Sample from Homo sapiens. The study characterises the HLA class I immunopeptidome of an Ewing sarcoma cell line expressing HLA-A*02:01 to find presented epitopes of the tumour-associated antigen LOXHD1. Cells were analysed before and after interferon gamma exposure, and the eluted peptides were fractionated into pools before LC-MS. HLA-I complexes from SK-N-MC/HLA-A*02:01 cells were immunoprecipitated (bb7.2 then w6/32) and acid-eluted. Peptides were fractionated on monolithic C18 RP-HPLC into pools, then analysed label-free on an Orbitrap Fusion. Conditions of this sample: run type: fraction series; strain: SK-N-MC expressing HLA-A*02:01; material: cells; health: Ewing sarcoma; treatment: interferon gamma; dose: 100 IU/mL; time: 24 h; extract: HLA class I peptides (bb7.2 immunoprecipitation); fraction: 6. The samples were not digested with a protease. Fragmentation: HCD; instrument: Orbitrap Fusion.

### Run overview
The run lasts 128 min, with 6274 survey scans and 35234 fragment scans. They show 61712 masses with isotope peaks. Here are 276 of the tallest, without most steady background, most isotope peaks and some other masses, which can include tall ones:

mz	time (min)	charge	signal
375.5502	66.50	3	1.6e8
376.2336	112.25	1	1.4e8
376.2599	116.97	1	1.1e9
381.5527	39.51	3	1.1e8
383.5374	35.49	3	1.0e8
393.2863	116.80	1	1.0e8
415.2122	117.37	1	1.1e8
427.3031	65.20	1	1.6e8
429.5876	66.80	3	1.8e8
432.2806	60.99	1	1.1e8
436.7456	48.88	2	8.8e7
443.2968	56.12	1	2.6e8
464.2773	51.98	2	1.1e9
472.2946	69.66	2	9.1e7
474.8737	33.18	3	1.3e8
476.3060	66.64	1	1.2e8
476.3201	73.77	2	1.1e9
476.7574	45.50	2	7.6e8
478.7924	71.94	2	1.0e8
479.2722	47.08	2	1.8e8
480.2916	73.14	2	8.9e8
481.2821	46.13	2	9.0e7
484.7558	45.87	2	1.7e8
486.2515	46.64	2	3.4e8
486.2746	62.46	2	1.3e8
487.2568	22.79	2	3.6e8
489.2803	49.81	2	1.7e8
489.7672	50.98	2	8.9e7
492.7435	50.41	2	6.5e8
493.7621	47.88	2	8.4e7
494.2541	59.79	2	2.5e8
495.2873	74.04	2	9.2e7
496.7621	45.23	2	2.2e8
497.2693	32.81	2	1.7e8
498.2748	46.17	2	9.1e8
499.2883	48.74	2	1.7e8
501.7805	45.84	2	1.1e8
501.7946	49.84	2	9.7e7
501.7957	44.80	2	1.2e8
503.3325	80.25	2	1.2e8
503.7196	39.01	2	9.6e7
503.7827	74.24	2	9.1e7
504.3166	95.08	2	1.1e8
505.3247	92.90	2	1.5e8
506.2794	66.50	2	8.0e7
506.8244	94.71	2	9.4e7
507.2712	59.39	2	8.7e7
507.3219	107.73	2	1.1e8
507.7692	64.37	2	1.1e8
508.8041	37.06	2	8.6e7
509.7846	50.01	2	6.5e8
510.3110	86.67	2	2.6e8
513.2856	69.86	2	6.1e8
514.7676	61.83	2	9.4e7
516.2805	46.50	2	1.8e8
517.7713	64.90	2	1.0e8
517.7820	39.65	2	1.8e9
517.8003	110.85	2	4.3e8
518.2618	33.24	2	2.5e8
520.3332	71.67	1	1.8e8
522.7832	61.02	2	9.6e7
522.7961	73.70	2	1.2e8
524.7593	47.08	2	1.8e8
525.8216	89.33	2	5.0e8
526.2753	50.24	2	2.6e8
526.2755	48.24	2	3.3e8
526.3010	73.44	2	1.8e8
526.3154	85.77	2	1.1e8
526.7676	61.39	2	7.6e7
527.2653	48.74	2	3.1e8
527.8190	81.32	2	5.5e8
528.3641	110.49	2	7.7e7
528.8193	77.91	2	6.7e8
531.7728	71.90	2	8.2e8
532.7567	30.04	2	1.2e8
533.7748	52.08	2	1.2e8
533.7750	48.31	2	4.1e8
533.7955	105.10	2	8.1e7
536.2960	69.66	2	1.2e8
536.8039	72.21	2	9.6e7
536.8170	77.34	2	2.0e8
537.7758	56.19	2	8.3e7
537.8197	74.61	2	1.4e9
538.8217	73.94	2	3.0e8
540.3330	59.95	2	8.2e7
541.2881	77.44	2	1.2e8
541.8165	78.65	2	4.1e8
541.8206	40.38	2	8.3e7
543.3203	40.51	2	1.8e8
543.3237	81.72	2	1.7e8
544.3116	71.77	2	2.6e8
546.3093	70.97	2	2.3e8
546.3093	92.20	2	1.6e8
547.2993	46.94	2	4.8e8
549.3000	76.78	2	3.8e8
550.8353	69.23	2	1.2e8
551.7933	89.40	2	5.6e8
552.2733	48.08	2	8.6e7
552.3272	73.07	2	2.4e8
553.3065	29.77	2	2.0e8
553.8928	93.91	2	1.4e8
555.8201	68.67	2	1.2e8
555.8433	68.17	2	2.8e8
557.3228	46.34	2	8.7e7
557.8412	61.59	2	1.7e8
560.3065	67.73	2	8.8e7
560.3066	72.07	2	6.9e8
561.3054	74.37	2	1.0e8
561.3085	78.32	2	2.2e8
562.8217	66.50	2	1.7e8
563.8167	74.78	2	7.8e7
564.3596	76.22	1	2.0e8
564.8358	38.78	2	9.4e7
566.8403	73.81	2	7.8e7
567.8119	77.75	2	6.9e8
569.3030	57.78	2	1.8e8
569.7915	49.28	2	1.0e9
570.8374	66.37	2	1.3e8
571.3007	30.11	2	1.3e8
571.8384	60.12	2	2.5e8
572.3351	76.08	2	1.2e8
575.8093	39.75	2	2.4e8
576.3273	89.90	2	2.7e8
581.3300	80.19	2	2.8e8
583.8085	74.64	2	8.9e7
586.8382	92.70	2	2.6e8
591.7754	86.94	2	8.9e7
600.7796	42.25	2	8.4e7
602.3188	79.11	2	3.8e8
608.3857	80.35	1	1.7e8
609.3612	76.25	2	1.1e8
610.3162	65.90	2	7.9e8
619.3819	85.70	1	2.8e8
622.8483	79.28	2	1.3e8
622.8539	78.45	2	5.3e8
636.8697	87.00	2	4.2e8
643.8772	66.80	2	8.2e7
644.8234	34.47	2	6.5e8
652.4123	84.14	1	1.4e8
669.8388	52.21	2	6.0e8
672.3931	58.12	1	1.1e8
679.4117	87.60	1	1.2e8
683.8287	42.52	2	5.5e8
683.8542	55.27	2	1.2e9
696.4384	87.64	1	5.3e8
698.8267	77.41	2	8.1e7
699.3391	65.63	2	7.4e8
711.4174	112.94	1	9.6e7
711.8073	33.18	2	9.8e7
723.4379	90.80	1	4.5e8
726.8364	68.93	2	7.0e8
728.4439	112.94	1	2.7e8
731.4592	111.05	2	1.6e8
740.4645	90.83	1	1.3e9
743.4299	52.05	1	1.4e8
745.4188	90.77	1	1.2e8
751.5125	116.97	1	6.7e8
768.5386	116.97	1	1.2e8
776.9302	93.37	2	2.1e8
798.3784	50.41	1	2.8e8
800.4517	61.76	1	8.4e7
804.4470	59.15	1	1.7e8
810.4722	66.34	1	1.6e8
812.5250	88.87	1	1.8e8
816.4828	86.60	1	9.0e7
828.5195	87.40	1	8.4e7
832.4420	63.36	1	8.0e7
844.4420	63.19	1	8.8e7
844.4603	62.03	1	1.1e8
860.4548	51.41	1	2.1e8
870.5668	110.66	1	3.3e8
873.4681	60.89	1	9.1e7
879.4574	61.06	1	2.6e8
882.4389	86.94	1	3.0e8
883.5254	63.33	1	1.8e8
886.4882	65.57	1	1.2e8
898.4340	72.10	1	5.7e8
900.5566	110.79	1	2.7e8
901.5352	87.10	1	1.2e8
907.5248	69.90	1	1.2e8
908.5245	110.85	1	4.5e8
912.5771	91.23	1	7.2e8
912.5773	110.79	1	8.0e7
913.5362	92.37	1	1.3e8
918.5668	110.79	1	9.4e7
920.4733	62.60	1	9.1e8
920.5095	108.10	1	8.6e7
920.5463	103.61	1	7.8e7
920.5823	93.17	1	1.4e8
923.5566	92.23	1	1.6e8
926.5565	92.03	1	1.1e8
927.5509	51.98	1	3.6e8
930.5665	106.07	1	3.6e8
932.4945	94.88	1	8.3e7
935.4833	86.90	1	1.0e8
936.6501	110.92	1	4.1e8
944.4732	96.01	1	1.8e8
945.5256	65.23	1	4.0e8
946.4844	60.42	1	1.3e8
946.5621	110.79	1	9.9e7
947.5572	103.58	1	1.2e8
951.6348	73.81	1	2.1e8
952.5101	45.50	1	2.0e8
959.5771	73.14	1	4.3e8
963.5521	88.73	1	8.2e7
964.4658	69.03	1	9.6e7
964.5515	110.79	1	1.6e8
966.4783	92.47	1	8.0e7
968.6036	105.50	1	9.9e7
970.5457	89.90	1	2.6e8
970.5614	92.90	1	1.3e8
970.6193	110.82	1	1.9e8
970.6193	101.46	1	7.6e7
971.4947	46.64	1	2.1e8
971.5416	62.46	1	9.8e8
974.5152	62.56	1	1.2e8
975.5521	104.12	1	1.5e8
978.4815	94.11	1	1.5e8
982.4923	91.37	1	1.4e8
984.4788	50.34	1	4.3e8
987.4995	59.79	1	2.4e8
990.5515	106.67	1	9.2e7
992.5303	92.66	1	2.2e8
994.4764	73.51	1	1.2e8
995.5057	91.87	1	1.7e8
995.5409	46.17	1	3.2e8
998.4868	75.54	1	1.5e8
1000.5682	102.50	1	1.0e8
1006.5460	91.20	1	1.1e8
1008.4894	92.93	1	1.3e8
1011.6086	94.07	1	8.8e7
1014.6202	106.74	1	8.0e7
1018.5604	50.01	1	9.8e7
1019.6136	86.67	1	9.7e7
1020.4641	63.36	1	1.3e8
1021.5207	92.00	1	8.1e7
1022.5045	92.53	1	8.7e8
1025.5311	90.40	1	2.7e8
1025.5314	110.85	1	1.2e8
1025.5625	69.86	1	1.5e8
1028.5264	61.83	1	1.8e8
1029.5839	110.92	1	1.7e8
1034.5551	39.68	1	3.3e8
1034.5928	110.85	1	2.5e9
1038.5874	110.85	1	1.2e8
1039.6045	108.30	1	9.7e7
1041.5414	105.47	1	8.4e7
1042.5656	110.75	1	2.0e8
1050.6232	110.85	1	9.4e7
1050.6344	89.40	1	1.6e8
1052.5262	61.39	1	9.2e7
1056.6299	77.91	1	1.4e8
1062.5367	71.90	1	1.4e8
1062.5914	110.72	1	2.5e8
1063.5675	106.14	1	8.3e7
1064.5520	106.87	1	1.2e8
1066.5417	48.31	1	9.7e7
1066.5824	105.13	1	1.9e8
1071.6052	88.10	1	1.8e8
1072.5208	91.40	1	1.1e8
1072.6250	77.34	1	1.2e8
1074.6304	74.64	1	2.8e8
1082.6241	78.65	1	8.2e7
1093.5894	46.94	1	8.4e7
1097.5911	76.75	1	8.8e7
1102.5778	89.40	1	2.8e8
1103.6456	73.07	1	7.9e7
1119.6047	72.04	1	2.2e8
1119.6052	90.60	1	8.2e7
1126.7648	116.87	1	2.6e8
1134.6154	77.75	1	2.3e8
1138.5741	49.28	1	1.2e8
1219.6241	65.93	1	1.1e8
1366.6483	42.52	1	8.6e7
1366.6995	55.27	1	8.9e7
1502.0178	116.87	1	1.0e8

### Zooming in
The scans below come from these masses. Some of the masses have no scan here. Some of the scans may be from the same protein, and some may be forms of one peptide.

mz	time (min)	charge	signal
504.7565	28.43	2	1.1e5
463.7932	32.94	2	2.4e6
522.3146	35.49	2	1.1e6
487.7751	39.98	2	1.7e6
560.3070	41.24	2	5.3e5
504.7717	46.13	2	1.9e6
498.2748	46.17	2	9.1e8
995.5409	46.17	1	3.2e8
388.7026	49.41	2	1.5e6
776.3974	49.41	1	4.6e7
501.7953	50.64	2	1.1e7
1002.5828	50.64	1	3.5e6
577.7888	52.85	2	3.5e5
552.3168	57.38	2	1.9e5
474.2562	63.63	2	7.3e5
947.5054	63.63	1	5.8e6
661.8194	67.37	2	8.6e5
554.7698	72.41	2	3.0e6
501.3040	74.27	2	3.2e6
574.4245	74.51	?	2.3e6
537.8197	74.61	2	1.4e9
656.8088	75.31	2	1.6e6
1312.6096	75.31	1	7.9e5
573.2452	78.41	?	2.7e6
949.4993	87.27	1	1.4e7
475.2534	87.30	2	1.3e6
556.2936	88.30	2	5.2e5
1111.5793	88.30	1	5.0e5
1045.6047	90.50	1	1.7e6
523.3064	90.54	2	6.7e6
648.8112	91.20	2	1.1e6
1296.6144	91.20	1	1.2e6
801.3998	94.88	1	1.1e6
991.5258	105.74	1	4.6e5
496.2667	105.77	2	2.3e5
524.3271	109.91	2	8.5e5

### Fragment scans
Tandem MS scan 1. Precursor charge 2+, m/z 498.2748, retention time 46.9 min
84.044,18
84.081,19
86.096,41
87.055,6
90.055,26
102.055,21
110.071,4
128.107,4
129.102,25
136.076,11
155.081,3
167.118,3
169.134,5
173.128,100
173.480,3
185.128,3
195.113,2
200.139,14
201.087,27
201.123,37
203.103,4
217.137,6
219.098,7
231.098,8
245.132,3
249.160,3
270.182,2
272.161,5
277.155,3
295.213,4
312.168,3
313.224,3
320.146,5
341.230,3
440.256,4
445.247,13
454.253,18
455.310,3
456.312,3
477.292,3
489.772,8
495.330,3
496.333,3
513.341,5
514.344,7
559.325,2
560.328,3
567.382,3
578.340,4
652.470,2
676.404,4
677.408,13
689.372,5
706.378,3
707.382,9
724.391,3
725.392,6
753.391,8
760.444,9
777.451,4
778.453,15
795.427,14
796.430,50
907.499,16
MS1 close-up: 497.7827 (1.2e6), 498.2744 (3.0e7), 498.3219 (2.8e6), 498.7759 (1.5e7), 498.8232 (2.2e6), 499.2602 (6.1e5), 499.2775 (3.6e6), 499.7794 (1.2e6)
Marked peaks: imm. E-H2O at 84.044; imm. K-NH3 at 84.081; imm. L/I at 86.096; y1 at 90.055; imm. E at 102.055; imm. Y at 136.076; a2 at 173.128; int LA at 185.128; int AK at 200.139; y2-H2O at 201.087; b2 at 201.123; int TE-CO at 203.103; y2 at 219.098; int TE at 231.098; int IY-CO at 249.160; b3 at 272.161; int IY at 277.155; int LAK at 313.224; y3 at 320.146; b5-H2O at 495.330; b5 at 513.341; b6 at 676.404; y6-H2O at 706.378; y6 at 724.391; b7 at 777.451; y7 at 795.427
Top candidate: SLAKIYTEA
Posterior probability: 99%
Could also be: -
Protein: Histone H1.10 (H1-10, Q92522)

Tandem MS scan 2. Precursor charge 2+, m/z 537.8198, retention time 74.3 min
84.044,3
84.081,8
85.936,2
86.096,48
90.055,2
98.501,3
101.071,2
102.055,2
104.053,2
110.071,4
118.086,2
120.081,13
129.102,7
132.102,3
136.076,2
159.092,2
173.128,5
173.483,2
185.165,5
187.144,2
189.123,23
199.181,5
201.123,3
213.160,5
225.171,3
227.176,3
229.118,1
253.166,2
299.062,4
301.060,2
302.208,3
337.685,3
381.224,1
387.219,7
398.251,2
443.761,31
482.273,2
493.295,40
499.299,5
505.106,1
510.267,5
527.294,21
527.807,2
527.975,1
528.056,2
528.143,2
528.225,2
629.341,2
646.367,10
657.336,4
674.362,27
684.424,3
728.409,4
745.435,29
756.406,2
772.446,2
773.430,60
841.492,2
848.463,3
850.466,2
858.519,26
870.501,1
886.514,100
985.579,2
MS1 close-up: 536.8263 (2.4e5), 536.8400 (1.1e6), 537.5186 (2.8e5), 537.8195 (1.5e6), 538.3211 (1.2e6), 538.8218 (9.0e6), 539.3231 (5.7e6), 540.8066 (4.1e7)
Marked peaks: imm. E-H2O at 84.044; imm. L/I at 86.096; y1 at 90.055; imm. Q at 101.071; imm. E at 102.055; imm. F at 120.081; int VL-CO at 185.165; y2 at 189.123; int VL at 213.160; b2-NH3 at 253.166; y3 at 302.208; b5^2 at 337.685; b3-NH3 at 381.224; b6^2 at 387.219; b3 at 398.251; b7^2 at 443.761; b8^2 at 493.295; a4 at 499.299; b4-NH3 at 510.267; b4 at 527.294; a5 at 646.367; b5-NH3 at 657.336; b5 at 674.362; a6 at 745.435; b6-NH3 at 756.406; b6 at 773.430; a7 at 858.519; b7 at 886.514; b8 at 985.579
Top candidate: RLQEFVLVA
Posterior probability: 99%
Could also be: -
Protein: Ubiquitin carboxyl-terminal hydrolase 19 (USP19, O94966)

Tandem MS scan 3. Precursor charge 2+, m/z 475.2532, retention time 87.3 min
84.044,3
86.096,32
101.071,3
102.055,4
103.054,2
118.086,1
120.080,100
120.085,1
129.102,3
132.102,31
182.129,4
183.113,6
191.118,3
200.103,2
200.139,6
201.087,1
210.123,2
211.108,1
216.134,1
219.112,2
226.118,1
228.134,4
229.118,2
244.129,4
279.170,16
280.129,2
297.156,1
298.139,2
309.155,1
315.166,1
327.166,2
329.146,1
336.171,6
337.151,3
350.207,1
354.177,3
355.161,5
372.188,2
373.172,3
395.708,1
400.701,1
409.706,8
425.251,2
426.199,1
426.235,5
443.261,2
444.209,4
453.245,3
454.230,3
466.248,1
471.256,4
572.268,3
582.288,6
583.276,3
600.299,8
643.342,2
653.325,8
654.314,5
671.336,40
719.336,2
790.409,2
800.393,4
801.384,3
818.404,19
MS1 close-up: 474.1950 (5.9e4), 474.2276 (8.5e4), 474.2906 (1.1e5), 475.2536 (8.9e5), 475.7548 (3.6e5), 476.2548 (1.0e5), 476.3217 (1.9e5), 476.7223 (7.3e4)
Marked peaks: imm. E-H2O at 84.044; imm. L/I at 86.096; a1 at 101.071; imm. E at 102.055; imm. F at 120.080; y1 at 132.102; int AF-CO at 191.118; a2 at 200.139; int EA at 201.087; b2-H2O at 210.123; b2-NH3 at 211.108; int AF at 219.112; int VSG-H2O at 226.118; b2 at 228.134; int VE at 229.118; int VSG at 244.129; y2 at 279.170; b3-H2O at 297.156; b3-NH3 at 298.139; b3 at 315.166; y3 at 350.207; b4-H2O at 354.177; b4-NH3 at 355.161; b4 at 372.188; int SGVE at 373.172; a5 at 443.261; b5-H2O at 453.245; b5-NH3 at 454.230; precursor-H2O^2 at 466.248; b5 at 471.256; b6-H2O at 582.288; b6-NH3 at 583.276; b6 at 600.299; a7 at 643.342; b7-H2O at 653.325; b7-NH3 at 654.314; b7 at 671.336; a8 at 790.409; b8-H2O at 800.393; b8-NH3 at 801.384; b8 at 818.404
Top candidate: QVSGVEAFL
Posterior probability: 99%
Could also be: -
Protein: Insulin receptor substrate 2 (IRS2, Q9Y4H2)

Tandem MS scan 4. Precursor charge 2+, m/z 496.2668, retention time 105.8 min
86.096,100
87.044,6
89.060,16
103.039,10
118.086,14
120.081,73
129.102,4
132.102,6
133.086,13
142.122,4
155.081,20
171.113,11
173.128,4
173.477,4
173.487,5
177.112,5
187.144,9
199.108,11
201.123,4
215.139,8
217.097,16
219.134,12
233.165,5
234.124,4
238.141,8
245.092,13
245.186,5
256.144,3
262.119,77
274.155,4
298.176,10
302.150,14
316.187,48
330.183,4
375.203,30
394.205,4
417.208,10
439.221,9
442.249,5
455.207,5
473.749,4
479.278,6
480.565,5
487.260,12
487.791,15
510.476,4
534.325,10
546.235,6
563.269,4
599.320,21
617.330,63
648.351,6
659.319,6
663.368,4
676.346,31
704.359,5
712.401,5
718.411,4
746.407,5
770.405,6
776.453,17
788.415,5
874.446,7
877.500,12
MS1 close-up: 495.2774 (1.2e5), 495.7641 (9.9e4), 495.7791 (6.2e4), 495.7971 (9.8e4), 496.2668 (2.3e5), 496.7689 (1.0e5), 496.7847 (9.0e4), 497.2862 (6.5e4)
Marked peaks: imm. L/I at 86.096; y1 at 118.086; imm. F at 120.081; int PG at 155.081; int PT-CO at 171.113; int PT at 199.108; y2-H2O at 201.123; y2 at 219.134; a2 at 234.124; b2-NH3 at 245.092; b2 at 262.119; y3-H2O at 298.176; int PGF at 302.150; y3 at 316.187; b3 at 375.203; precursor-H2O^2 at 487.260; y6-H2O at 599.320; y6 at 617.330; a6 at 648.351; b6-NH3 at 659.319; b6 at 676.346; y7-H2O at 712.401; b8 at 874.446
Top candidate: FNIPGFPTV
Posterior probability: 99%
Could also be: -
Protein: Sulfhydryl oxidase 1 (QSOX1, O00391)

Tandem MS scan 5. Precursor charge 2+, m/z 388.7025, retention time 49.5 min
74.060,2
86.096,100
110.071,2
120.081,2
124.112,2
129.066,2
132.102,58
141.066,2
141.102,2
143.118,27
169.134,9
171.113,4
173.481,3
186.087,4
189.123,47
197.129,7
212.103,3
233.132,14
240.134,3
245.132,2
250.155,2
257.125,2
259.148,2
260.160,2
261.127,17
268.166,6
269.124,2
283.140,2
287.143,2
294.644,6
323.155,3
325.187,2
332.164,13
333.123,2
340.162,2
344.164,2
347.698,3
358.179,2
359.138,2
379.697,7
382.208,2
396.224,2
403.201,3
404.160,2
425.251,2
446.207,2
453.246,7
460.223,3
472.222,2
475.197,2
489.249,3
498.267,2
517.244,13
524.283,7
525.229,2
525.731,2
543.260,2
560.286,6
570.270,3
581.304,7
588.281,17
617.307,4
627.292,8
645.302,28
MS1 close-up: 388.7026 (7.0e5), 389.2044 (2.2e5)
Marked peaks: imm. L/I at 86.096; int AG at 129.066; y1 at 132.102; y2-H2O at 171.113; int AGG at 186.087; y2 at 189.123; b2-CH4SO at 197.129; a2 at 233.132; int AAGG at 257.125; y3 at 260.160; b2 at 261.127; b3-CH4SO at 268.166; b3 at 332.164; precursor-H2O^2 at 379.697; b5-CH4SO at 396.224; b4 at 403.201; b6-CH4SO at 453.246; b5 at 460.223; a6 at 489.249; b6 at 517.244; b7-CH4SO at 524.283; a7 at 560.286; b7-H2O at 570.270; b8-CH4SO at 581.304; b7 at 588.281; a8 at 617.307; b8-H2O at 627.292; b8 at 645.302
Top candidate: M(+15.99)LAAGGAGL
Posterior probability: 98%
Could also be: -
Protein: Cytochrome c1, heme protein, mitochondrial (CYC1, P08574)

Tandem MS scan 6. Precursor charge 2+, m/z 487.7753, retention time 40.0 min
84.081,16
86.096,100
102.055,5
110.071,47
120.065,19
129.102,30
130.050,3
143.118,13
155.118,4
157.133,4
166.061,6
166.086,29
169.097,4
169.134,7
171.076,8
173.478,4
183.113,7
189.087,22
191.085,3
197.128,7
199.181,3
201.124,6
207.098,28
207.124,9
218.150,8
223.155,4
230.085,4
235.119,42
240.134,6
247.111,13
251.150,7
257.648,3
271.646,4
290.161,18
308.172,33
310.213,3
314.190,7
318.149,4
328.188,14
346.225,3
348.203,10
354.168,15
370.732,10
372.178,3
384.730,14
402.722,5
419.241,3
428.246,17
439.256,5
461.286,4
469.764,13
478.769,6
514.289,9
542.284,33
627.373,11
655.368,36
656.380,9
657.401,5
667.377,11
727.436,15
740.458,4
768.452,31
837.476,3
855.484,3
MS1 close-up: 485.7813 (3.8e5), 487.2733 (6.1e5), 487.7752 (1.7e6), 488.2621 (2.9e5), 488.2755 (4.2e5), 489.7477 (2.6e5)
Marked peaks: imm. L/I at 86.096; y1-H2O at 102.055; imm. H at 110.071; y1 at 120.065; a2 at 143.118; int IS-H2O at 183.113; y2-H2O at 189.087; int IS at 201.124; y2 at 207.098; int HP-CO at 207.124; int LH-CO at 223.155; int HP at 235.119; int LH at 251.150; b5^2 at 271.646; b3-H2O at 290.161; b3 at 308.172; b6^2 at 328.188; int LHP at 348.203; int HPH at 372.178; b7^2 at 384.730; y7^2 at 402.722; b8-H2O^2 at 419.241; b8^2 at 428.246; int PHLI at 461.286; precursor-H2O^2 at 478.769; a5 at 514.289; b5 at 542.284; a6 at 627.373; b6 at 655.368; y6 at 667.377; a7 at 740.458; b7 at 768.452; b8-H2O at 837.476; b8 at 855.484
Top candidate: GLHPHLIST
Posterior probability: 99%
Could also be: -
Protein: ATP-dependent DNA helicase DDX31 (DDX31, Q9H8H2)

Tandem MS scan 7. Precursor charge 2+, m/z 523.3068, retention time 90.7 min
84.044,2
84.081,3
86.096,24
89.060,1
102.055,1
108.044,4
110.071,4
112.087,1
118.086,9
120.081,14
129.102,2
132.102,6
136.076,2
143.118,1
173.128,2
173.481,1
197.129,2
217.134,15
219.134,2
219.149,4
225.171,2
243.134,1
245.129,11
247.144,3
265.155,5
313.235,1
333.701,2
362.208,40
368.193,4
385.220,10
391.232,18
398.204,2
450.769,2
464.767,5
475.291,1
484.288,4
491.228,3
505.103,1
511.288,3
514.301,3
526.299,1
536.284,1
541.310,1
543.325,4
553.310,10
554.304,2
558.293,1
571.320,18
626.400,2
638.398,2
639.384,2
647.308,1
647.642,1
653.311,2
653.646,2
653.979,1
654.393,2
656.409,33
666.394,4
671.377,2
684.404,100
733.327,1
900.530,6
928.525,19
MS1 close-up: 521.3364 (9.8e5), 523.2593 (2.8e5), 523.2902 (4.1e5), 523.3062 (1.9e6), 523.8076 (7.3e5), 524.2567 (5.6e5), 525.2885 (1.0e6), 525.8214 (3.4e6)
Marked peaks: imm. L/I at 86.096; imm. R-NH3 at 112.087; y1 at 118.086; imm. F at 120.081; int PF-CO at 217.134; int PF at 245.129; y2-H2O at 247.144; y2 at 265.155; b6-H2O^2 at 333.701; y3 at 362.208; b3-NH3 at 368.193; b3 at 385.220; b7^2 at 391.232; b8^2 at 464.767; y4 at 475.291; b4 at 484.288; precursor-H2O^2 at 514.301; a5 at 543.325; b5-H2O at 553.310; b5 at 571.320; a6 at 656.409; b6-H2O at 666.394; b6 at 684.404; a8 at 900.530; b8 at 928.525
Top candidate: RLDVSLPFV
Posterior probability: 99%
Could also be: -
Protein: Mediator of DNA damage checkpoint protein 1 (MDC1, Q14676)

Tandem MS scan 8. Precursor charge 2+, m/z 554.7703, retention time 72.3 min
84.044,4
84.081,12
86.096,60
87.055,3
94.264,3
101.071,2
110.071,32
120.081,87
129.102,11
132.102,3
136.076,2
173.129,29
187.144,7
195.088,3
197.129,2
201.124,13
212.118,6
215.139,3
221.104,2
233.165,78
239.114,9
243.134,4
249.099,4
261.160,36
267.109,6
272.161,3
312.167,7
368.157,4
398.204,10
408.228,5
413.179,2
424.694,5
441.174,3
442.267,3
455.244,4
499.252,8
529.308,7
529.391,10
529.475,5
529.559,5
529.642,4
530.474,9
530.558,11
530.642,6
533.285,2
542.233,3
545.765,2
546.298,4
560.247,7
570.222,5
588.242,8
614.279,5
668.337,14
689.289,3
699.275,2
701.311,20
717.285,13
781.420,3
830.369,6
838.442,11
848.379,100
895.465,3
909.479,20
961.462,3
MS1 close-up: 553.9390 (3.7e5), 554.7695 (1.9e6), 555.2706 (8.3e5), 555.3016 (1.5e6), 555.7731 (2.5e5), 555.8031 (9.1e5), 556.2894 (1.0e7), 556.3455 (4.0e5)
Marked peaks: imm. E-H2O at 84.044; imm. L/I at 86.096; imm. H at 110.071; imm. F at 120.081; y1 at 132.102; int TH-H2O at 221.104; a2 at 233.165; int TH at 239.114; y2-H2O at 243.134; int HE-H2O at 249.099; b2 at 261.160; int HE at 267.109; int THE at 368.157; y3 at 398.204; b3 at 408.228; int SDTH at 441.174; y4 at 499.252; precursor-H2O^2 at 545.765; y5 at 614.279; y6 at 701.311; y8 at 961.462
Top candidate: FIFSDTHEL
Posterior probability: 99%
Could also be: -
Protein: Protein mono-ADP-ribosyltransferase PARP4 (PARP4, Q9UKK3)

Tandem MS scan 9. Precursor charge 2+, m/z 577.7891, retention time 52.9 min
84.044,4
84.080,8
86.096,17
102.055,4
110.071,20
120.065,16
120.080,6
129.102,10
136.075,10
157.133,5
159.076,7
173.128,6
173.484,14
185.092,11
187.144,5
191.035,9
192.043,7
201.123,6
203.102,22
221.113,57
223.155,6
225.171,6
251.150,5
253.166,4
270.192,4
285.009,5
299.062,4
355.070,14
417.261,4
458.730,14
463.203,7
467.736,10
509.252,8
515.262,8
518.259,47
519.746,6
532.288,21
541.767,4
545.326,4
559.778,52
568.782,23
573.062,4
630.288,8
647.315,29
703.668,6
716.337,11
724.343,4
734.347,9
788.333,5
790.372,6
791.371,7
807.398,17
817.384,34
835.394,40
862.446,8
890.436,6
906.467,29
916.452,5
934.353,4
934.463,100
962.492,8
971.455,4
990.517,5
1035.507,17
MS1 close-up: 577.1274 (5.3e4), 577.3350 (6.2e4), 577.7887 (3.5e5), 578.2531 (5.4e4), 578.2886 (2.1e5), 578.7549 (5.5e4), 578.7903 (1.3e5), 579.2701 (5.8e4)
Marked peaks: imm. L/I at 86.096; y1-H2O at 102.055; y1 at 120.065; imm. F at 120.080; int TV-CO at 173.128; int TV at 201.123; y2-H2O at 203.102; y2 at 221.113; b2-NH3 at 253.166; b2 at 270.192; b3 at 417.261; b8-H2O^2 at 458.730; b8^2 at 467.736; b9-H2O^2 at 509.252; b4-NH3 at 515.262; b9^2 at 518.259; b4 at 532.288; precursor-H2O^2 at 568.782; b5-NH3 at 630.288; b5 at 647.315; b6-H2O at 716.337; b6 at 734.347; a7 at 807.398; b7-H2O at 817.384; b7 at 835.394; a8 at 906.467; b8-H2O at 916.452; b8 at 934.463; b9 at 1035.507
Top candidate: RLFDDSTVTT
Posterior probability: 99%
Could also be: -
Protein: Ubiquitin carboxyl-terminal hydrolase 19 (USP19, O94966)

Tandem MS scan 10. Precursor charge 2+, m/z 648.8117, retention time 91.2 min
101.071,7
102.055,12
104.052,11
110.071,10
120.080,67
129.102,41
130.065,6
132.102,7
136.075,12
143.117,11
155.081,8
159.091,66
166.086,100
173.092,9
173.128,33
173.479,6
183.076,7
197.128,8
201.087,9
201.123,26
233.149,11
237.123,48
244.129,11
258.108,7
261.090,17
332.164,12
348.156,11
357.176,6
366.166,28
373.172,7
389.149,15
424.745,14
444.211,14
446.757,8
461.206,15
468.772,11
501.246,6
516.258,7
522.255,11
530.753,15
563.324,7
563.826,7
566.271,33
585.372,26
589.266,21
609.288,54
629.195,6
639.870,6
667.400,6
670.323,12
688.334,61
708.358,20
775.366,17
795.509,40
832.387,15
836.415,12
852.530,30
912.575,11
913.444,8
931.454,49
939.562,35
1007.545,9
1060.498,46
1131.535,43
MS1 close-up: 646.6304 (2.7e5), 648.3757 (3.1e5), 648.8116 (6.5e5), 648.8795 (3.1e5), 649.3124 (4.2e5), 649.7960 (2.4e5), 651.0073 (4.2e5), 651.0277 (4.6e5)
Marked peaks: imm. Q at 101.071; imm. E at 102.055; imm. M at 104.052; imm. F at 120.080; y1 at 166.086; int EA-CO at 173.092; a2 at 173.128; int EA-H2O at 183.076; int EA at 201.087; b2 at 201.123; y2 at 237.123; int VSG at 244.129; int EQ at 258.108; int ME at 261.090; b3 at 332.164; y3-H2O at 348.156; int EQV at 357.176; y3 at 366.166; int SGVE at 373.172; int MEQ at 389.149; int EQVS at 444.211; b4 at 461.206; y5 at 522.255; b5 at 589.266; y6 at 609.288; b6-H2O at 670.323; b6 at 688.334; y7 at 708.358; b7 at 775.366; b8 at 832.387; y8 at 836.415; b9-H2O at 913.444; b9 at 931.454; b10 at 1060.498; b11 at 1131.535
Top candidate: SLMEQVSGVEAF
Posterior probability: 99%
Could also be: -
Protein: Insulin receptor substrate 2 (IRS2, Q9Y4H2)

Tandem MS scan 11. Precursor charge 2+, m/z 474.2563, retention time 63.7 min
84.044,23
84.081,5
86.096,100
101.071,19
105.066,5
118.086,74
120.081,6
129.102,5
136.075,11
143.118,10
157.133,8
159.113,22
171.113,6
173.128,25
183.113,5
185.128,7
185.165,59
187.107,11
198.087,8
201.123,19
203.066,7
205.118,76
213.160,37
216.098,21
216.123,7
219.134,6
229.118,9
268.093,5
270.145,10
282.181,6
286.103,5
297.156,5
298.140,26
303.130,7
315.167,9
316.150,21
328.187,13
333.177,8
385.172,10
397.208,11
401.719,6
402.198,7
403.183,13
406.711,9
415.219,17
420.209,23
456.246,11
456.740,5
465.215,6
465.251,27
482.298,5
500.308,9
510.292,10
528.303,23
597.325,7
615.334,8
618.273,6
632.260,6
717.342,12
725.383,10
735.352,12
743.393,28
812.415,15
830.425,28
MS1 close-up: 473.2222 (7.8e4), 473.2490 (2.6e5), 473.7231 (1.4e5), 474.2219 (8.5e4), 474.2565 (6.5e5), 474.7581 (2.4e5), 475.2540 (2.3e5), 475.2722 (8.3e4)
Marked peaks: imm. Q-NH3 at 84.044; imm. L/I at 86.096; imm. Q at 101.071; y1 at 118.086; int SL-CO at 173.128; int SL-H2O at 183.113; a2 at 185.165; y2-H2O at 187.107; int SQ-H2O at 198.087; int SL at 201.123; int DS at 203.066; y2 at 205.118; b2 at 213.160; int SQ at 216.098; int LD at 229.118; int SQS at 303.130; y3-H2O at 315.167; y3-NH3 at 316.150; b3 at 328.187; y3 at 333.177; b4-H2O at 397.208; y4-H2O at 402.198; y4-NH3 at 403.183; b4 at 415.219; y4 at 420.209; precursor-H2O^2 at 465.251; a5 at 500.308; b5-H2O at 510.292; b5 at 528.303; b6-H2O at 597.325; b6 at 615.334; y7-H2O at 717.342; b7-H2O at 725.383; y7 at 735.352; b7 at 743.393; b8-H2O at 812.415; b8 at 830.425
Top candidate: VLDSLSQSV
Posterior probability: 99%
Could also be: -
Protein: Ubiquitin carboxyl-terminal hydrolase 19 (USP19, O94966)

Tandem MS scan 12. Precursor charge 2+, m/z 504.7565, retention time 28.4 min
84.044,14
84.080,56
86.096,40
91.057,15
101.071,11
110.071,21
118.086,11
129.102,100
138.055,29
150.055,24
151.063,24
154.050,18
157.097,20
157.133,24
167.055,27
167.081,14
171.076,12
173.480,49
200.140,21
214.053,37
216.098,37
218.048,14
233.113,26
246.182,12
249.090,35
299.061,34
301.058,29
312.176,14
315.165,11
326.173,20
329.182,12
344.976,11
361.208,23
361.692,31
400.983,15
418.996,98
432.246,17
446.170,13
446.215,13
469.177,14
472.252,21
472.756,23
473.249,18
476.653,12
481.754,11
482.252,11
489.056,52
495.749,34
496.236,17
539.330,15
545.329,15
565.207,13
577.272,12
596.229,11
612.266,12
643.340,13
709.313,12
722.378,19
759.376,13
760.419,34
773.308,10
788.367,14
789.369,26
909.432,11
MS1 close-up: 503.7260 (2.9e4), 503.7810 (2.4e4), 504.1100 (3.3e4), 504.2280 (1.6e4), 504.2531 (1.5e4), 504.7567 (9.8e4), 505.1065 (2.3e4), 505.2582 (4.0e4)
Marked peaks: imm. Q-NH3 at 84.044; imm. K-NH3 at 84.080; imm. L/I at 86.096; imm. Q at 101.071; y1 at 118.086; y2 at 233.113; b2 at 249.090; int AKD at 315.165; int SQI at 329.182; y3 at 361.208; y4 at 432.246; b4-H2O at 446.170; b8^2 at 446.215; precursor-CH4SO^2 at 472.756; precursor-H2O^2 at 495.749; y5 at 545.329; b7-NH3 at 759.376; y7 at 760.419
Top candidate: TM(+15.99)SQIAKDV
Posterior probability: 99%
Could also be: -
Protein: Cytochrome c1, heme protein, mitochondrial (CYC1, P08574)

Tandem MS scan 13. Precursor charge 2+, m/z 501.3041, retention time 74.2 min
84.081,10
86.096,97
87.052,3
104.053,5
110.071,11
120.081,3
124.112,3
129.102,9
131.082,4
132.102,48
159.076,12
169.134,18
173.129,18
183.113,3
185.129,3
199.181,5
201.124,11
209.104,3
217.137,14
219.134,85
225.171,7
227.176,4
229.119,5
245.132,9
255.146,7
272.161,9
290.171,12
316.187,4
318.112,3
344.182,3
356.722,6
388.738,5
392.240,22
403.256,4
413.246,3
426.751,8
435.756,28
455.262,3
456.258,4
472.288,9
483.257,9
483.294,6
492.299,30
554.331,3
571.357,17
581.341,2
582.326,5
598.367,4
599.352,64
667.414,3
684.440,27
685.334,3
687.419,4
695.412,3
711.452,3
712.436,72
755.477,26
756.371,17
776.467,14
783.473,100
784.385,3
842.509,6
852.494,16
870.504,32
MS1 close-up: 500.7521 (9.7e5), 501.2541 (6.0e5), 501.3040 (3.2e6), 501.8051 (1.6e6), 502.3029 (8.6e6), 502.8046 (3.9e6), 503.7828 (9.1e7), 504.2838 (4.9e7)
Marked peaks: imm. K-NH3 at 84.081; imm. L/I at 86.096; int AS-CO at 131.082; y1 at 132.102; int AS at 159.076; b2-NH3 at 183.113; int IA at 185.129; y2-H2O at 201.124; y2 at 219.134; y3-H2O at 272.161; y3 at 290.171; b7^2 at 356.722; b8^2 at 392.240; y4 at 403.256; b9-H2O^2 at 426.751; b9^2 at 435.756; b5-NH3 at 483.257; precursor-H2O^2 at 492.299; a6 at 571.357; b6-H2O at 581.341; b6-NH3 at 582.326; b6 at 599.352; a7 at 684.440; b7-NH3 at 695.412; b7 at 712.436; a8 at 755.477; b8 at 783.473; a9 at 842.509; b9-H2O at 852.494; b9 at 870.504
Top candidate: KAVSNVIASL
Posterior probability: 40%
Could also be: RLTEVIASI (confidence 25%); RITEVLASL (confidence 25%)

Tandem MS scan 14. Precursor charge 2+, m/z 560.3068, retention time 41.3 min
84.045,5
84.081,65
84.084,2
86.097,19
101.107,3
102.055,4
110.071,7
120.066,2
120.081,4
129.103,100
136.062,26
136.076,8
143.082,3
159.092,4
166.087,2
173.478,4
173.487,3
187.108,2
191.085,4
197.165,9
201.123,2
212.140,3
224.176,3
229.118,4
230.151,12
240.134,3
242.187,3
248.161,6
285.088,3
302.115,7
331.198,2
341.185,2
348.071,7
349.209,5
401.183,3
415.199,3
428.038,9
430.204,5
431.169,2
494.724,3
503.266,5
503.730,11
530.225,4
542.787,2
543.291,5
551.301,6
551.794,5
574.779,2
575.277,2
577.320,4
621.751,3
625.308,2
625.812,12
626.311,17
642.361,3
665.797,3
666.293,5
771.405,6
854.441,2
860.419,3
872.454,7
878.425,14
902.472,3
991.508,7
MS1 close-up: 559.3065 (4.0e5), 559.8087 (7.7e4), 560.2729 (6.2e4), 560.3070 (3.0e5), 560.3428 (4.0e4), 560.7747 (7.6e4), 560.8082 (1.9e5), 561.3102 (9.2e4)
Marked peaks: imm. E-H2O at 84.045; imm. K-NH3 at 84.081; imm. L/I at 86.097; a1 at 101.107; y1-H2O at 102.055; y1 at 120.066; imm. W at 159.092; b2-H2O at 224.176; y2-H2O at 230.151; b2 at 242.187; y2 at 248.161; y3-H2O at 331.198; y3 at 349.209; int WDV at 401.183; int IWD at 415.199; int WDVE at 530.225; b4 at 543.291; precursor-H2O^2 at 551.301; precursor-NH3^2 at 551.794; y5 at 577.320; b5 at 642.361; b6 at 771.405; b7-H2O at 854.441; y7-H2O at 860.419; b7 at 872.454; y7 at 878.425; y8 at 991.508
Top candidate: KIWDVETKT
Posterior probability: 99%
Could also be: -
Protein: Gem-associated protein 5 (GEMIN5, Q8TEQ6)

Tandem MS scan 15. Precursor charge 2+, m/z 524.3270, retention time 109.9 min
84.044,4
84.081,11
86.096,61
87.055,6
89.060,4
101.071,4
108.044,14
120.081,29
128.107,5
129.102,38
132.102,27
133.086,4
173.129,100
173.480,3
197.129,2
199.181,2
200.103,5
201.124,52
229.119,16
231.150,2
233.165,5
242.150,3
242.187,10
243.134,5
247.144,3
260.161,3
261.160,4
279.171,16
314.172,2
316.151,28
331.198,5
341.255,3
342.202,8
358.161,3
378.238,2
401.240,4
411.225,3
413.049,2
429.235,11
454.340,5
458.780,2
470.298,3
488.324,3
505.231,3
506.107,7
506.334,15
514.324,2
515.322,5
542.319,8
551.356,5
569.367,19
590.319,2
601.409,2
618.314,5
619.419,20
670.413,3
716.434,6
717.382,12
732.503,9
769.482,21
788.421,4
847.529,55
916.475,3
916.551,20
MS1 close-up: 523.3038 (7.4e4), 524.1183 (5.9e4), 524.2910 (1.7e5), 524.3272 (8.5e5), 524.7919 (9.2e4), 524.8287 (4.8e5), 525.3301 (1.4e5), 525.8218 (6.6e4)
Marked peaks: imm. K-NH3 at 84.081; imm. L/I at 86.096; imm. F at 120.081; y1 at 132.102; a2 at 173.129; b2 at 201.124; int LD at 229.119; int LK at 242.187; int VF at 247.144; y2-H2O at 261.160; y2 at 279.171; b3 at 316.151; int LKV at 341.255; int LDL at 342.202; y3 at 378.238; a4 at 401.240; b4-H2O at 411.225; b4 at 429.235; int LLKV at 454.340; b8^2 at 458.780; int DLLK at 470.298; y4-H2O at 488.324; y4 at 506.334; a5 at 514.324; precursor-H2O^2 at 515.322; b5 at 542.319; y5 at 619.419; b6 at 670.413; y6 at 732.503; b7 at 769.482; y7 at 847.529; b8 at 916.551
Top candidate: SLDLLKVFL
Posterior probability: 99%
Could also be: -
Protein: GTP-binding protein 2 (GTPBP2, Q9BX10)

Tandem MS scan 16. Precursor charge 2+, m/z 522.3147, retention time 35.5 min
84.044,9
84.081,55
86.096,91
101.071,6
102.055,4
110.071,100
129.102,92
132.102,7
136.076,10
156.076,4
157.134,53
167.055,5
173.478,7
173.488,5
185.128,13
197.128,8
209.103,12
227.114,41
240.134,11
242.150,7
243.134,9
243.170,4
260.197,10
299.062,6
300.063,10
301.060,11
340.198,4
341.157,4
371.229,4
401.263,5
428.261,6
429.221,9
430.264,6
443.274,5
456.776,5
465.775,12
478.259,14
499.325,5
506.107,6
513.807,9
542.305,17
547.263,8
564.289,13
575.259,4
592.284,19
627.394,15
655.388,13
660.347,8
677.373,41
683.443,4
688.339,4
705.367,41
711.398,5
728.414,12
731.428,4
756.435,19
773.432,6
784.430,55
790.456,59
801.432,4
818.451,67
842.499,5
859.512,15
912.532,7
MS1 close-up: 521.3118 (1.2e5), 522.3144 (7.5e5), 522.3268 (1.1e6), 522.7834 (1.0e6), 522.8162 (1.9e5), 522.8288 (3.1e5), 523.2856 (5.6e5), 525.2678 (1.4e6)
Marked peaks: imm. E-H2O at 84.044; imm. K-NH3 at 84.081; imm. L/I at 86.096; imm. E at 102.055; y1 at 132.102; a2 at 157.134; b2 at 185.128; y2-NH3 at 243.170; y2 at 260.197; y3-H2O at 371.229; b4 at 428.261; b5 at 542.305; a6 at 627.394; b6 at 655.388; a7 at 756.435; b7 at 784.430; b8 at 912.532
Top candidate: ALSRNIEKL
Posterior probability: 95%
Could also be: -
Protein: Coiled-coil domain-containing protein 102A (CCDC102A, Q96A19)

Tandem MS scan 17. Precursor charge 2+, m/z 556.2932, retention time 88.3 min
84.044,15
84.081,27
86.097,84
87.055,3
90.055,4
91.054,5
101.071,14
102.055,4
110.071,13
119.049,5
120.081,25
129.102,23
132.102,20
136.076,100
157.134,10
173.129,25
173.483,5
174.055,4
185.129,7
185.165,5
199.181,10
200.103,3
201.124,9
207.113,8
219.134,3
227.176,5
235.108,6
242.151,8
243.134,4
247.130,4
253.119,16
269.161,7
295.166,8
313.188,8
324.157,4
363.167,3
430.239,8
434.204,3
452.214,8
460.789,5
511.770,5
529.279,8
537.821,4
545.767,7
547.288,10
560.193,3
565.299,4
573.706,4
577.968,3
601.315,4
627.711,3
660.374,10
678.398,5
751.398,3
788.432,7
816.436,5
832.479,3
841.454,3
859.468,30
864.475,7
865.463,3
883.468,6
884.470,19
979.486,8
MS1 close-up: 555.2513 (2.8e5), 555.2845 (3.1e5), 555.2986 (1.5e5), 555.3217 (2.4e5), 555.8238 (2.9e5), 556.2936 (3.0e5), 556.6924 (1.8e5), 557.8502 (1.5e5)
Marked peaks: imm. Q-NH3 at 84.044; imm. L/I at 86.097; y1 at 90.055; imm. Q at 101.071; imm. F at 120.081; imm. Y at 136.076; a2 at 157.134; b2 at 185.129; int QA at 200.103; y2-H2O at 235.108; int LQ at 242.151; y2 at 253.119; b3 at 313.188; y3 at 324.157; int QSF at 363.167; y4-H2O at 434.204; y4 at 452.214; b5-H2O at 529.279; b5 at 547.288; y5 at 565.299; b6 at 660.374; b7 at 788.432; b8-H2O at 841.454; b8 at 859.468
Top candidate: ALQSFIQAYA
Posterior probability: 99%
Could also be: -
Protein: ATP-dependent DNA helicase DDX31 (DDX31, Q9H8H2)

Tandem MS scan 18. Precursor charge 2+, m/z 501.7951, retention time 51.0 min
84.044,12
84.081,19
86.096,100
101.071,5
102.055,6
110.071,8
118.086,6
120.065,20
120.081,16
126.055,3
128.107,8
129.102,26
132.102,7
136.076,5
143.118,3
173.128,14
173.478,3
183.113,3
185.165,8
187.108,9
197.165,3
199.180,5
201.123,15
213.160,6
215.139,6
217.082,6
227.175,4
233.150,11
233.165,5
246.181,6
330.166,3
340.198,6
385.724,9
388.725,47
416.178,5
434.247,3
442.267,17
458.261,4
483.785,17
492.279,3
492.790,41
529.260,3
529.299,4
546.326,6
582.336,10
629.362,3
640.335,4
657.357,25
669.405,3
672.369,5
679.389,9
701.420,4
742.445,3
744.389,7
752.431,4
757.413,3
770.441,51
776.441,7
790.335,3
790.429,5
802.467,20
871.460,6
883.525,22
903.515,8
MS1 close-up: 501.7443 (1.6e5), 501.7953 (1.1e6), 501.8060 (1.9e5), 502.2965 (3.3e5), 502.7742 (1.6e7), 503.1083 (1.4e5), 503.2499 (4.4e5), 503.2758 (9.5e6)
Marked peaks: imm. Q-NH3 at 84.044; imm. K-NH3 at 84.081; imm. L/I at 86.096; imm. Q at 101.071; y1-H2O at 102.055; y1 at 120.065; int IL-CO at 199.180; y2-H2O at 215.139; int TD at 217.082; int IL at 227.175; y2 at 233.150; int LTD at 330.166; b7^2 at 385.724; int TDAQ at 416.178; b8^2 at 442.267; b4 at 458.261; precursor-H2O^2 at 492.790; b5 at 529.299; a6 at 629.362; b6-NH3 at 640.335; b6 at 657.357; a7 at 742.445; b7-H2O at 752.431; b7 at 770.441; b8 at 883.525
Top candidate: KLTDAQILT
Posterior probability: 90%
Could also be: -
Protein: Replication factor C subunit 2 (RFC2, P35250)
Probable co-eluting peptide: VTTDIQVKV [z=2] - y1 at 118.086; b2 at 201.123; y2 at 246.181; y6 at 701.420; b7 at 757.413; y7 at 802.467; y8 at 903.515

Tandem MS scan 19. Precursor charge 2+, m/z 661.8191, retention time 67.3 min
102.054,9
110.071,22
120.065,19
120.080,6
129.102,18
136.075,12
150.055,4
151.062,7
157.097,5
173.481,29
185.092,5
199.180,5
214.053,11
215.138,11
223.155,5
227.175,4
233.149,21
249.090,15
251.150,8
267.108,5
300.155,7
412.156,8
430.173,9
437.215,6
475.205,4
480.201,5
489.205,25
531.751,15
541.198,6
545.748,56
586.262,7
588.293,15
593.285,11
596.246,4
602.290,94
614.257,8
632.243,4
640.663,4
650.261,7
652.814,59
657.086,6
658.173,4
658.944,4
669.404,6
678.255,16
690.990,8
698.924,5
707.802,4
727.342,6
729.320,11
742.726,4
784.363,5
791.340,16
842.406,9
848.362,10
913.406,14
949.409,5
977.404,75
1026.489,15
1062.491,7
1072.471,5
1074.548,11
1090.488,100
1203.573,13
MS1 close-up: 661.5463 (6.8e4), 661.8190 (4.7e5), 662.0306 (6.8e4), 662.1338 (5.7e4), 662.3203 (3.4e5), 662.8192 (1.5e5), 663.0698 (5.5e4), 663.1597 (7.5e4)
Marked peaks: y1-H2O at 102.054; imm. H at 110.071; y1 at 120.065; imm. Y at 136.075; b2-CH4SO at 185.092; int LL-CO at 199.180; y2-H2O at 215.138; int HL-CO at 223.155; int LL at 227.175; y2 at 233.149; b2 at 249.090; int HL at 251.150; int EH at 267.108; int LGE at 300.155; b3 at 412.156; int YEH at 430.173; int EHLG at 437.215; b8-H2O^2 at 480.201; b8^2 at 489.205; b4 at 541.198; b9^2 at 545.748; b10-H2O^2 at 593.285; b10^2 at 602.290; b5-CH4SO at 614.257; a5 at 650.261; precursor-H2O^2 at 652.814; b5 at 678.255; b6-CH4SO at 727.342; b7-CH4SO at 784.363; b6 at 791.340; b7 at 848.362; b8-CH4SO at 913.406; a8 at 949.409; b8 at 977.404; b9-CH4SO at 1026.489; a9 at 1062.491; b9-H2O at 1072.471; y9 at 1074.548; b9 at 1090.488; b10 at 1203.573
Top candidate: TM(+15.99)YEHLGELLT
Posterior probability: 99%
Could also be: -
Protein: WASH complex subunit 4 (WASHC4, Q2M389)

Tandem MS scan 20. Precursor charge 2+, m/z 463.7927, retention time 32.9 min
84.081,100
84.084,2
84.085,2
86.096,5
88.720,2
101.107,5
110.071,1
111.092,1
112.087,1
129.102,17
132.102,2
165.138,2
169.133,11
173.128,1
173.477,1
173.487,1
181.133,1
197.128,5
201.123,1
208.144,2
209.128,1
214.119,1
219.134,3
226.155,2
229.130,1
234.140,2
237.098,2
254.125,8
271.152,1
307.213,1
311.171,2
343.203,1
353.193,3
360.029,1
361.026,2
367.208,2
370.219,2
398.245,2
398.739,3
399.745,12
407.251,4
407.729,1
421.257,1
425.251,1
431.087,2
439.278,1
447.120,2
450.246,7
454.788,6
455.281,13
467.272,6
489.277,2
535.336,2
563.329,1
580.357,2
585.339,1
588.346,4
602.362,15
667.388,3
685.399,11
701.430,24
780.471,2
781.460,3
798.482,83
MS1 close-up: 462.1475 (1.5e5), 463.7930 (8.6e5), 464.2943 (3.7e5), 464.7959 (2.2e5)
Marked peaks: imm. K-NH3 at 84.081; imm. L/I at 86.096; a1 at 101.107; imm. R-NH3 at 112.087; y1 at 132.102; int PV-CO at 169.133; int PV at 197.128; y2-H2O at 201.123; b2-H2O at 208.144; b2-NH3 at 209.128; int VN at 214.119; y2 at 219.134; b2 at 226.155; int NR at 271.152; b3-H2O at 307.213; int PVN at 311.171; int VNR at 370.219; b7^2 at 398.245; y7^2 at 399.745; b4-H2O at 421.257; precursor-H2O^2 at 454.788; precursor-NH3^2 at 455.281; int PVNR at 467.272; int PVNRI at 580.357; y5-NH3 at 585.339; y5 at 602.362; int PVNRIS at 667.388; y6 at 701.430; y7-H2O at 780.471; y7-NH3 at 781.460; y7 at 798.482
Top candidate: KPVNRISL
Posterior probability: 95%
Could also be: -
Protein: Protein mono-ADP-ribosyltransferase PARP4 (PARP4, Q9UKK3)

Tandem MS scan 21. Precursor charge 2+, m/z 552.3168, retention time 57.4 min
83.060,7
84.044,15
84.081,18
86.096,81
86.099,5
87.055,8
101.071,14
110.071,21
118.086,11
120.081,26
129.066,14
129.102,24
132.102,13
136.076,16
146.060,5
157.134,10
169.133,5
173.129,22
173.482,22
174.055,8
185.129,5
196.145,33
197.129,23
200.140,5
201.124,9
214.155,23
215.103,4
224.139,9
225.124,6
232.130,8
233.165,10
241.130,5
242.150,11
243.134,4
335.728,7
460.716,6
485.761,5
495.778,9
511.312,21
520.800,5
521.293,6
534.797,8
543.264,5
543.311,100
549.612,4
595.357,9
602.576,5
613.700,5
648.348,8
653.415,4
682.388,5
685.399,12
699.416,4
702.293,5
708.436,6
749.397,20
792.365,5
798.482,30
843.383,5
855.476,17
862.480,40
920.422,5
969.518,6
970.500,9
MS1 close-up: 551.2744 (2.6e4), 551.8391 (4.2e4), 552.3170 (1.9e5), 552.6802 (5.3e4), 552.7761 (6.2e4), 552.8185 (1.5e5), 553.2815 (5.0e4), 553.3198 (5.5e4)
Marked peaks: imm. Q-NH3 at 84.044; imm. L/I at 86.096; imm. N at 87.055; a1 at 101.071; y1 at 118.086; a2 at 214.155; y2-NH3 at 215.103; b2-H2O at 224.139; b2-NH3 at 225.124; y2 at 232.130; b2 at 242.150; precursor-H2O^2 at 543.311; b5-NH3 at 595.357; y5 at 648.348; y6-CH4SO at 685.399; b6-NH3 at 708.436; y6 at 749.397; y7-CH4SO at 798.482; b7-NH3 at 855.476; y7 at 862.480; b8-NH3 at 969.518
Top candidate: QILTRLM(+15.99)NV
Posterior probability: 98%
Could also be: -
Protein: Replication factor C subunit 2 (RFC2, P35250)

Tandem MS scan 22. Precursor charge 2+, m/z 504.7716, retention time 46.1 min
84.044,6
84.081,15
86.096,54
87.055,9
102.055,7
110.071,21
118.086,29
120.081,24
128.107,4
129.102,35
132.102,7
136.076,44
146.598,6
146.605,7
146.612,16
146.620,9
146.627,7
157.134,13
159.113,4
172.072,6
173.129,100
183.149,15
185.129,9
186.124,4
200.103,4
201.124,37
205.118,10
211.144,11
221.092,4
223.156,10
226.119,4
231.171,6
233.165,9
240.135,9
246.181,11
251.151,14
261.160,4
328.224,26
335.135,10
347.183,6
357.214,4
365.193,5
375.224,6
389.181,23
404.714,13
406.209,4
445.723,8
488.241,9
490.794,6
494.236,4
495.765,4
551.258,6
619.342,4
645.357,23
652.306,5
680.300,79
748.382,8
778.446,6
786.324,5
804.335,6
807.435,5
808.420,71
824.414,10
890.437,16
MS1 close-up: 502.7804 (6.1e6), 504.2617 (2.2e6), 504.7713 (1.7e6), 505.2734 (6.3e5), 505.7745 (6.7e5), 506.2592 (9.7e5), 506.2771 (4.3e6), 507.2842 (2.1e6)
Marked peaks: no ion series assigned
Top candidate: none found

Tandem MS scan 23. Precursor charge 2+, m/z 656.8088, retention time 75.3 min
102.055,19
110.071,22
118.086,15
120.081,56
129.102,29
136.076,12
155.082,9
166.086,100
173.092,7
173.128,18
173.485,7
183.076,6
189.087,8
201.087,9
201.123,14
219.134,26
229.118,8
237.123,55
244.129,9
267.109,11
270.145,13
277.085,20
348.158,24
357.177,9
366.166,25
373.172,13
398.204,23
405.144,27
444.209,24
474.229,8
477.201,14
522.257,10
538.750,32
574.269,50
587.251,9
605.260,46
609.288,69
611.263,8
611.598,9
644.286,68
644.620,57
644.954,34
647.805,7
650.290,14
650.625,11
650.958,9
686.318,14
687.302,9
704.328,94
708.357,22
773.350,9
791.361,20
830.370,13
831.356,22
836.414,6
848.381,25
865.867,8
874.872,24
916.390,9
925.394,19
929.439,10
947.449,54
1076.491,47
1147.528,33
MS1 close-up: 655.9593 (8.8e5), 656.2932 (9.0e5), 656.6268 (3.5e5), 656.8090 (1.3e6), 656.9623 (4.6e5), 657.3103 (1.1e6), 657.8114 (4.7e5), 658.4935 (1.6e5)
Relative to scan 10, this peptide measures about 15.99 Da heavier. Shared peaks include scan 10's b2, y1, y2, y3, y5, y6, y7 and y8. Moved by the same mass: scan 10's b3 to 348.158, b4 to 477.201, b5 to 605.260, b6 to 704.328, b7 to 791.361.
Marked peaks: imm. E at 102.055; imm. F at 120.081; y1 at 166.086; int EA-CO at 173.092; a2 at 173.128; int EA-H2O at 183.076; int EA at 201.087; b2 at 201.123; int VE at 229.118; y2 at 237.123; int VSG at 244.129; int M(+15.99)E at 277.085; b3 at 348.158; int EQV at 357.177; y3 at 366.166; int SGVE at 373.172; int M(+15.99)EQ at 405.144; int EQVS at 444.209; b4 at 477.201; y5 at 522.257; b5-H2O at 587.251; b5 at 605.260; y6 at 609.288; precursor-H2O^2 at 647.805; b6-H2O at 686.318; b6-NH3 at 687.302; b6 at 704.328; y7 at 708.357; b7-H2O at 773.350; b7 at 791.361; b8-H2O at 830.370; b8-NH3 at 831.356; y8 at 836.414; b8 at 848.381; b9-H2O at 929.439; b9 at 947.449; b10 at 1076.491; b11 at 1147.528
Top candidate: SLM(+15.99)EQVSGVEAF
Posterior probability: 99%
Could also be: -
Protein: Insulin receptor substrate 2 (IRS2, Q9Y4H2)

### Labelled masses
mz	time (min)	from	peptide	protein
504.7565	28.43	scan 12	TM(+15.99)SQIAKDV	CYC1
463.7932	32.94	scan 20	KPVNRISL	PARP4
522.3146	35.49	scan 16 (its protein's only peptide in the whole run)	ALSRNIEKL	CCDC102A (rests on one peptide)
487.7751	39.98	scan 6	GLHPHLIST	DDX31
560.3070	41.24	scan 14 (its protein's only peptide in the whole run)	KIWDVETKT	GEMIN5 (rests on one peptide)
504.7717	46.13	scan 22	unknown	-
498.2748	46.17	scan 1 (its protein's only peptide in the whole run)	SLAKIYTEA	H1-10 (rests on one peptide)
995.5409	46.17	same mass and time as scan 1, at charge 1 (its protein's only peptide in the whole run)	SLAKIYTEA	H1-10 (rests on one peptide)
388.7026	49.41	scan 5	M(+15.99)LAAGGAGL	CYC1
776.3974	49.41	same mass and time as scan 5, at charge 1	M(+15.99)LAAGGAGL	CYC1
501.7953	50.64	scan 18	KLTDAQILT	RFC2
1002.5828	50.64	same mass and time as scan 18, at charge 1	KLTDAQILT	RFC2
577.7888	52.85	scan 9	RLFDDSTVTT	USP19
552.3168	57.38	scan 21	QILTRLM(+15.99)NV	RFC2
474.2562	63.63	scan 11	VLDSLSQSV	USP19
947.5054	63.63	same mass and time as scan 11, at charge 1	VLDSLSQSV	USP19
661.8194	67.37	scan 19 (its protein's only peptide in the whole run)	TM(+15.99)YEHLGELLT	WASHC4 (rests on one peptide)
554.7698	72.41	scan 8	FIFSDTHEL	PARP4
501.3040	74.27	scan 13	KAVSNVIASL (only a guess)	-
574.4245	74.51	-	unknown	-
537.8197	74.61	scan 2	RLQEFVLVA	USP19
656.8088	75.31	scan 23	SLM(+15.99)EQVSGVEAF	IRS2
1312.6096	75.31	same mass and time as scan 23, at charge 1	SLM(+15.99)EQVSGVEAF	IRS2
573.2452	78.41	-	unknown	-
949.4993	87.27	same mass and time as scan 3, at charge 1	QVSGVEAFL	IRS2
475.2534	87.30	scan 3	QVSGVEAFL	IRS2
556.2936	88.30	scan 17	ALQSFIQAYA	DDX31
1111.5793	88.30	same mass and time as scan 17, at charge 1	ALQSFIQAYA	DDX31
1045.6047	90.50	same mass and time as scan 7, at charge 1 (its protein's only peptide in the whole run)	RLDVSLPFV	MDC1 (rests on one peptide)
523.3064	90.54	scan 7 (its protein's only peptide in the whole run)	RLDVSLPFV	MDC1 (rests on one peptide)
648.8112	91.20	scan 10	SLMEQVSGVEAF	IRS2
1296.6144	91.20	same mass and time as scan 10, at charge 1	SLMEQVSGVEAF	IRS2
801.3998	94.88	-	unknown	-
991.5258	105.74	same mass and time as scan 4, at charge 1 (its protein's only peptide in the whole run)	FNIPGFPTV	QSOX1 (rests on one peptide)
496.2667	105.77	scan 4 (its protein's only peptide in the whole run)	FNIPGFPTV	QSOX1 (rests on one peptide)
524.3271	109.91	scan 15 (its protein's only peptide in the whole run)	SLDLLKVFL	GTPBP2 (rests on one peptide)

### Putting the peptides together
- Scans 2, 9 and 11: 3 peptides of Ubiquitin carboxyl-terminal hydrolase 19 (USP19, O94966). These scans cover residues 713-721, 1028-1036 and 1186-1195 of its 1318 residues.
- Scans 3, 10 and 23: 2 peptides of Insulin receptor substrate 2 (IRS2, Q9Y4H2). These scans cover residues 1109-1121 of its 1338 residues.
- Scans 5 and 12: 2 peptides of Cytochrome c1, heme protein, mitochondrial (CYC1, P08574). These scans cover residues 66-74 and 262-270 of its 325 residues.
- Scans 6 and 17: 2 peptides of ATP-dependent DNA helicase DDX31 (DDX31, Q9H8H2). These scans cover residues 236-244 and 714-723 of its 851 residues.
- Scans 8 and 20: 2 peptides of Protein mono-ADP-ribosyltransferase PARP4 (PARP4, Q9UKK3). These scans cover residues 284-291 and 797-805 of its 1724 residues.
- Scans 18 and 21: 2 peptides of Replication factor C subunit 2 (RFC2, P35250). These scans cover residues 192-205 of its 354 residues.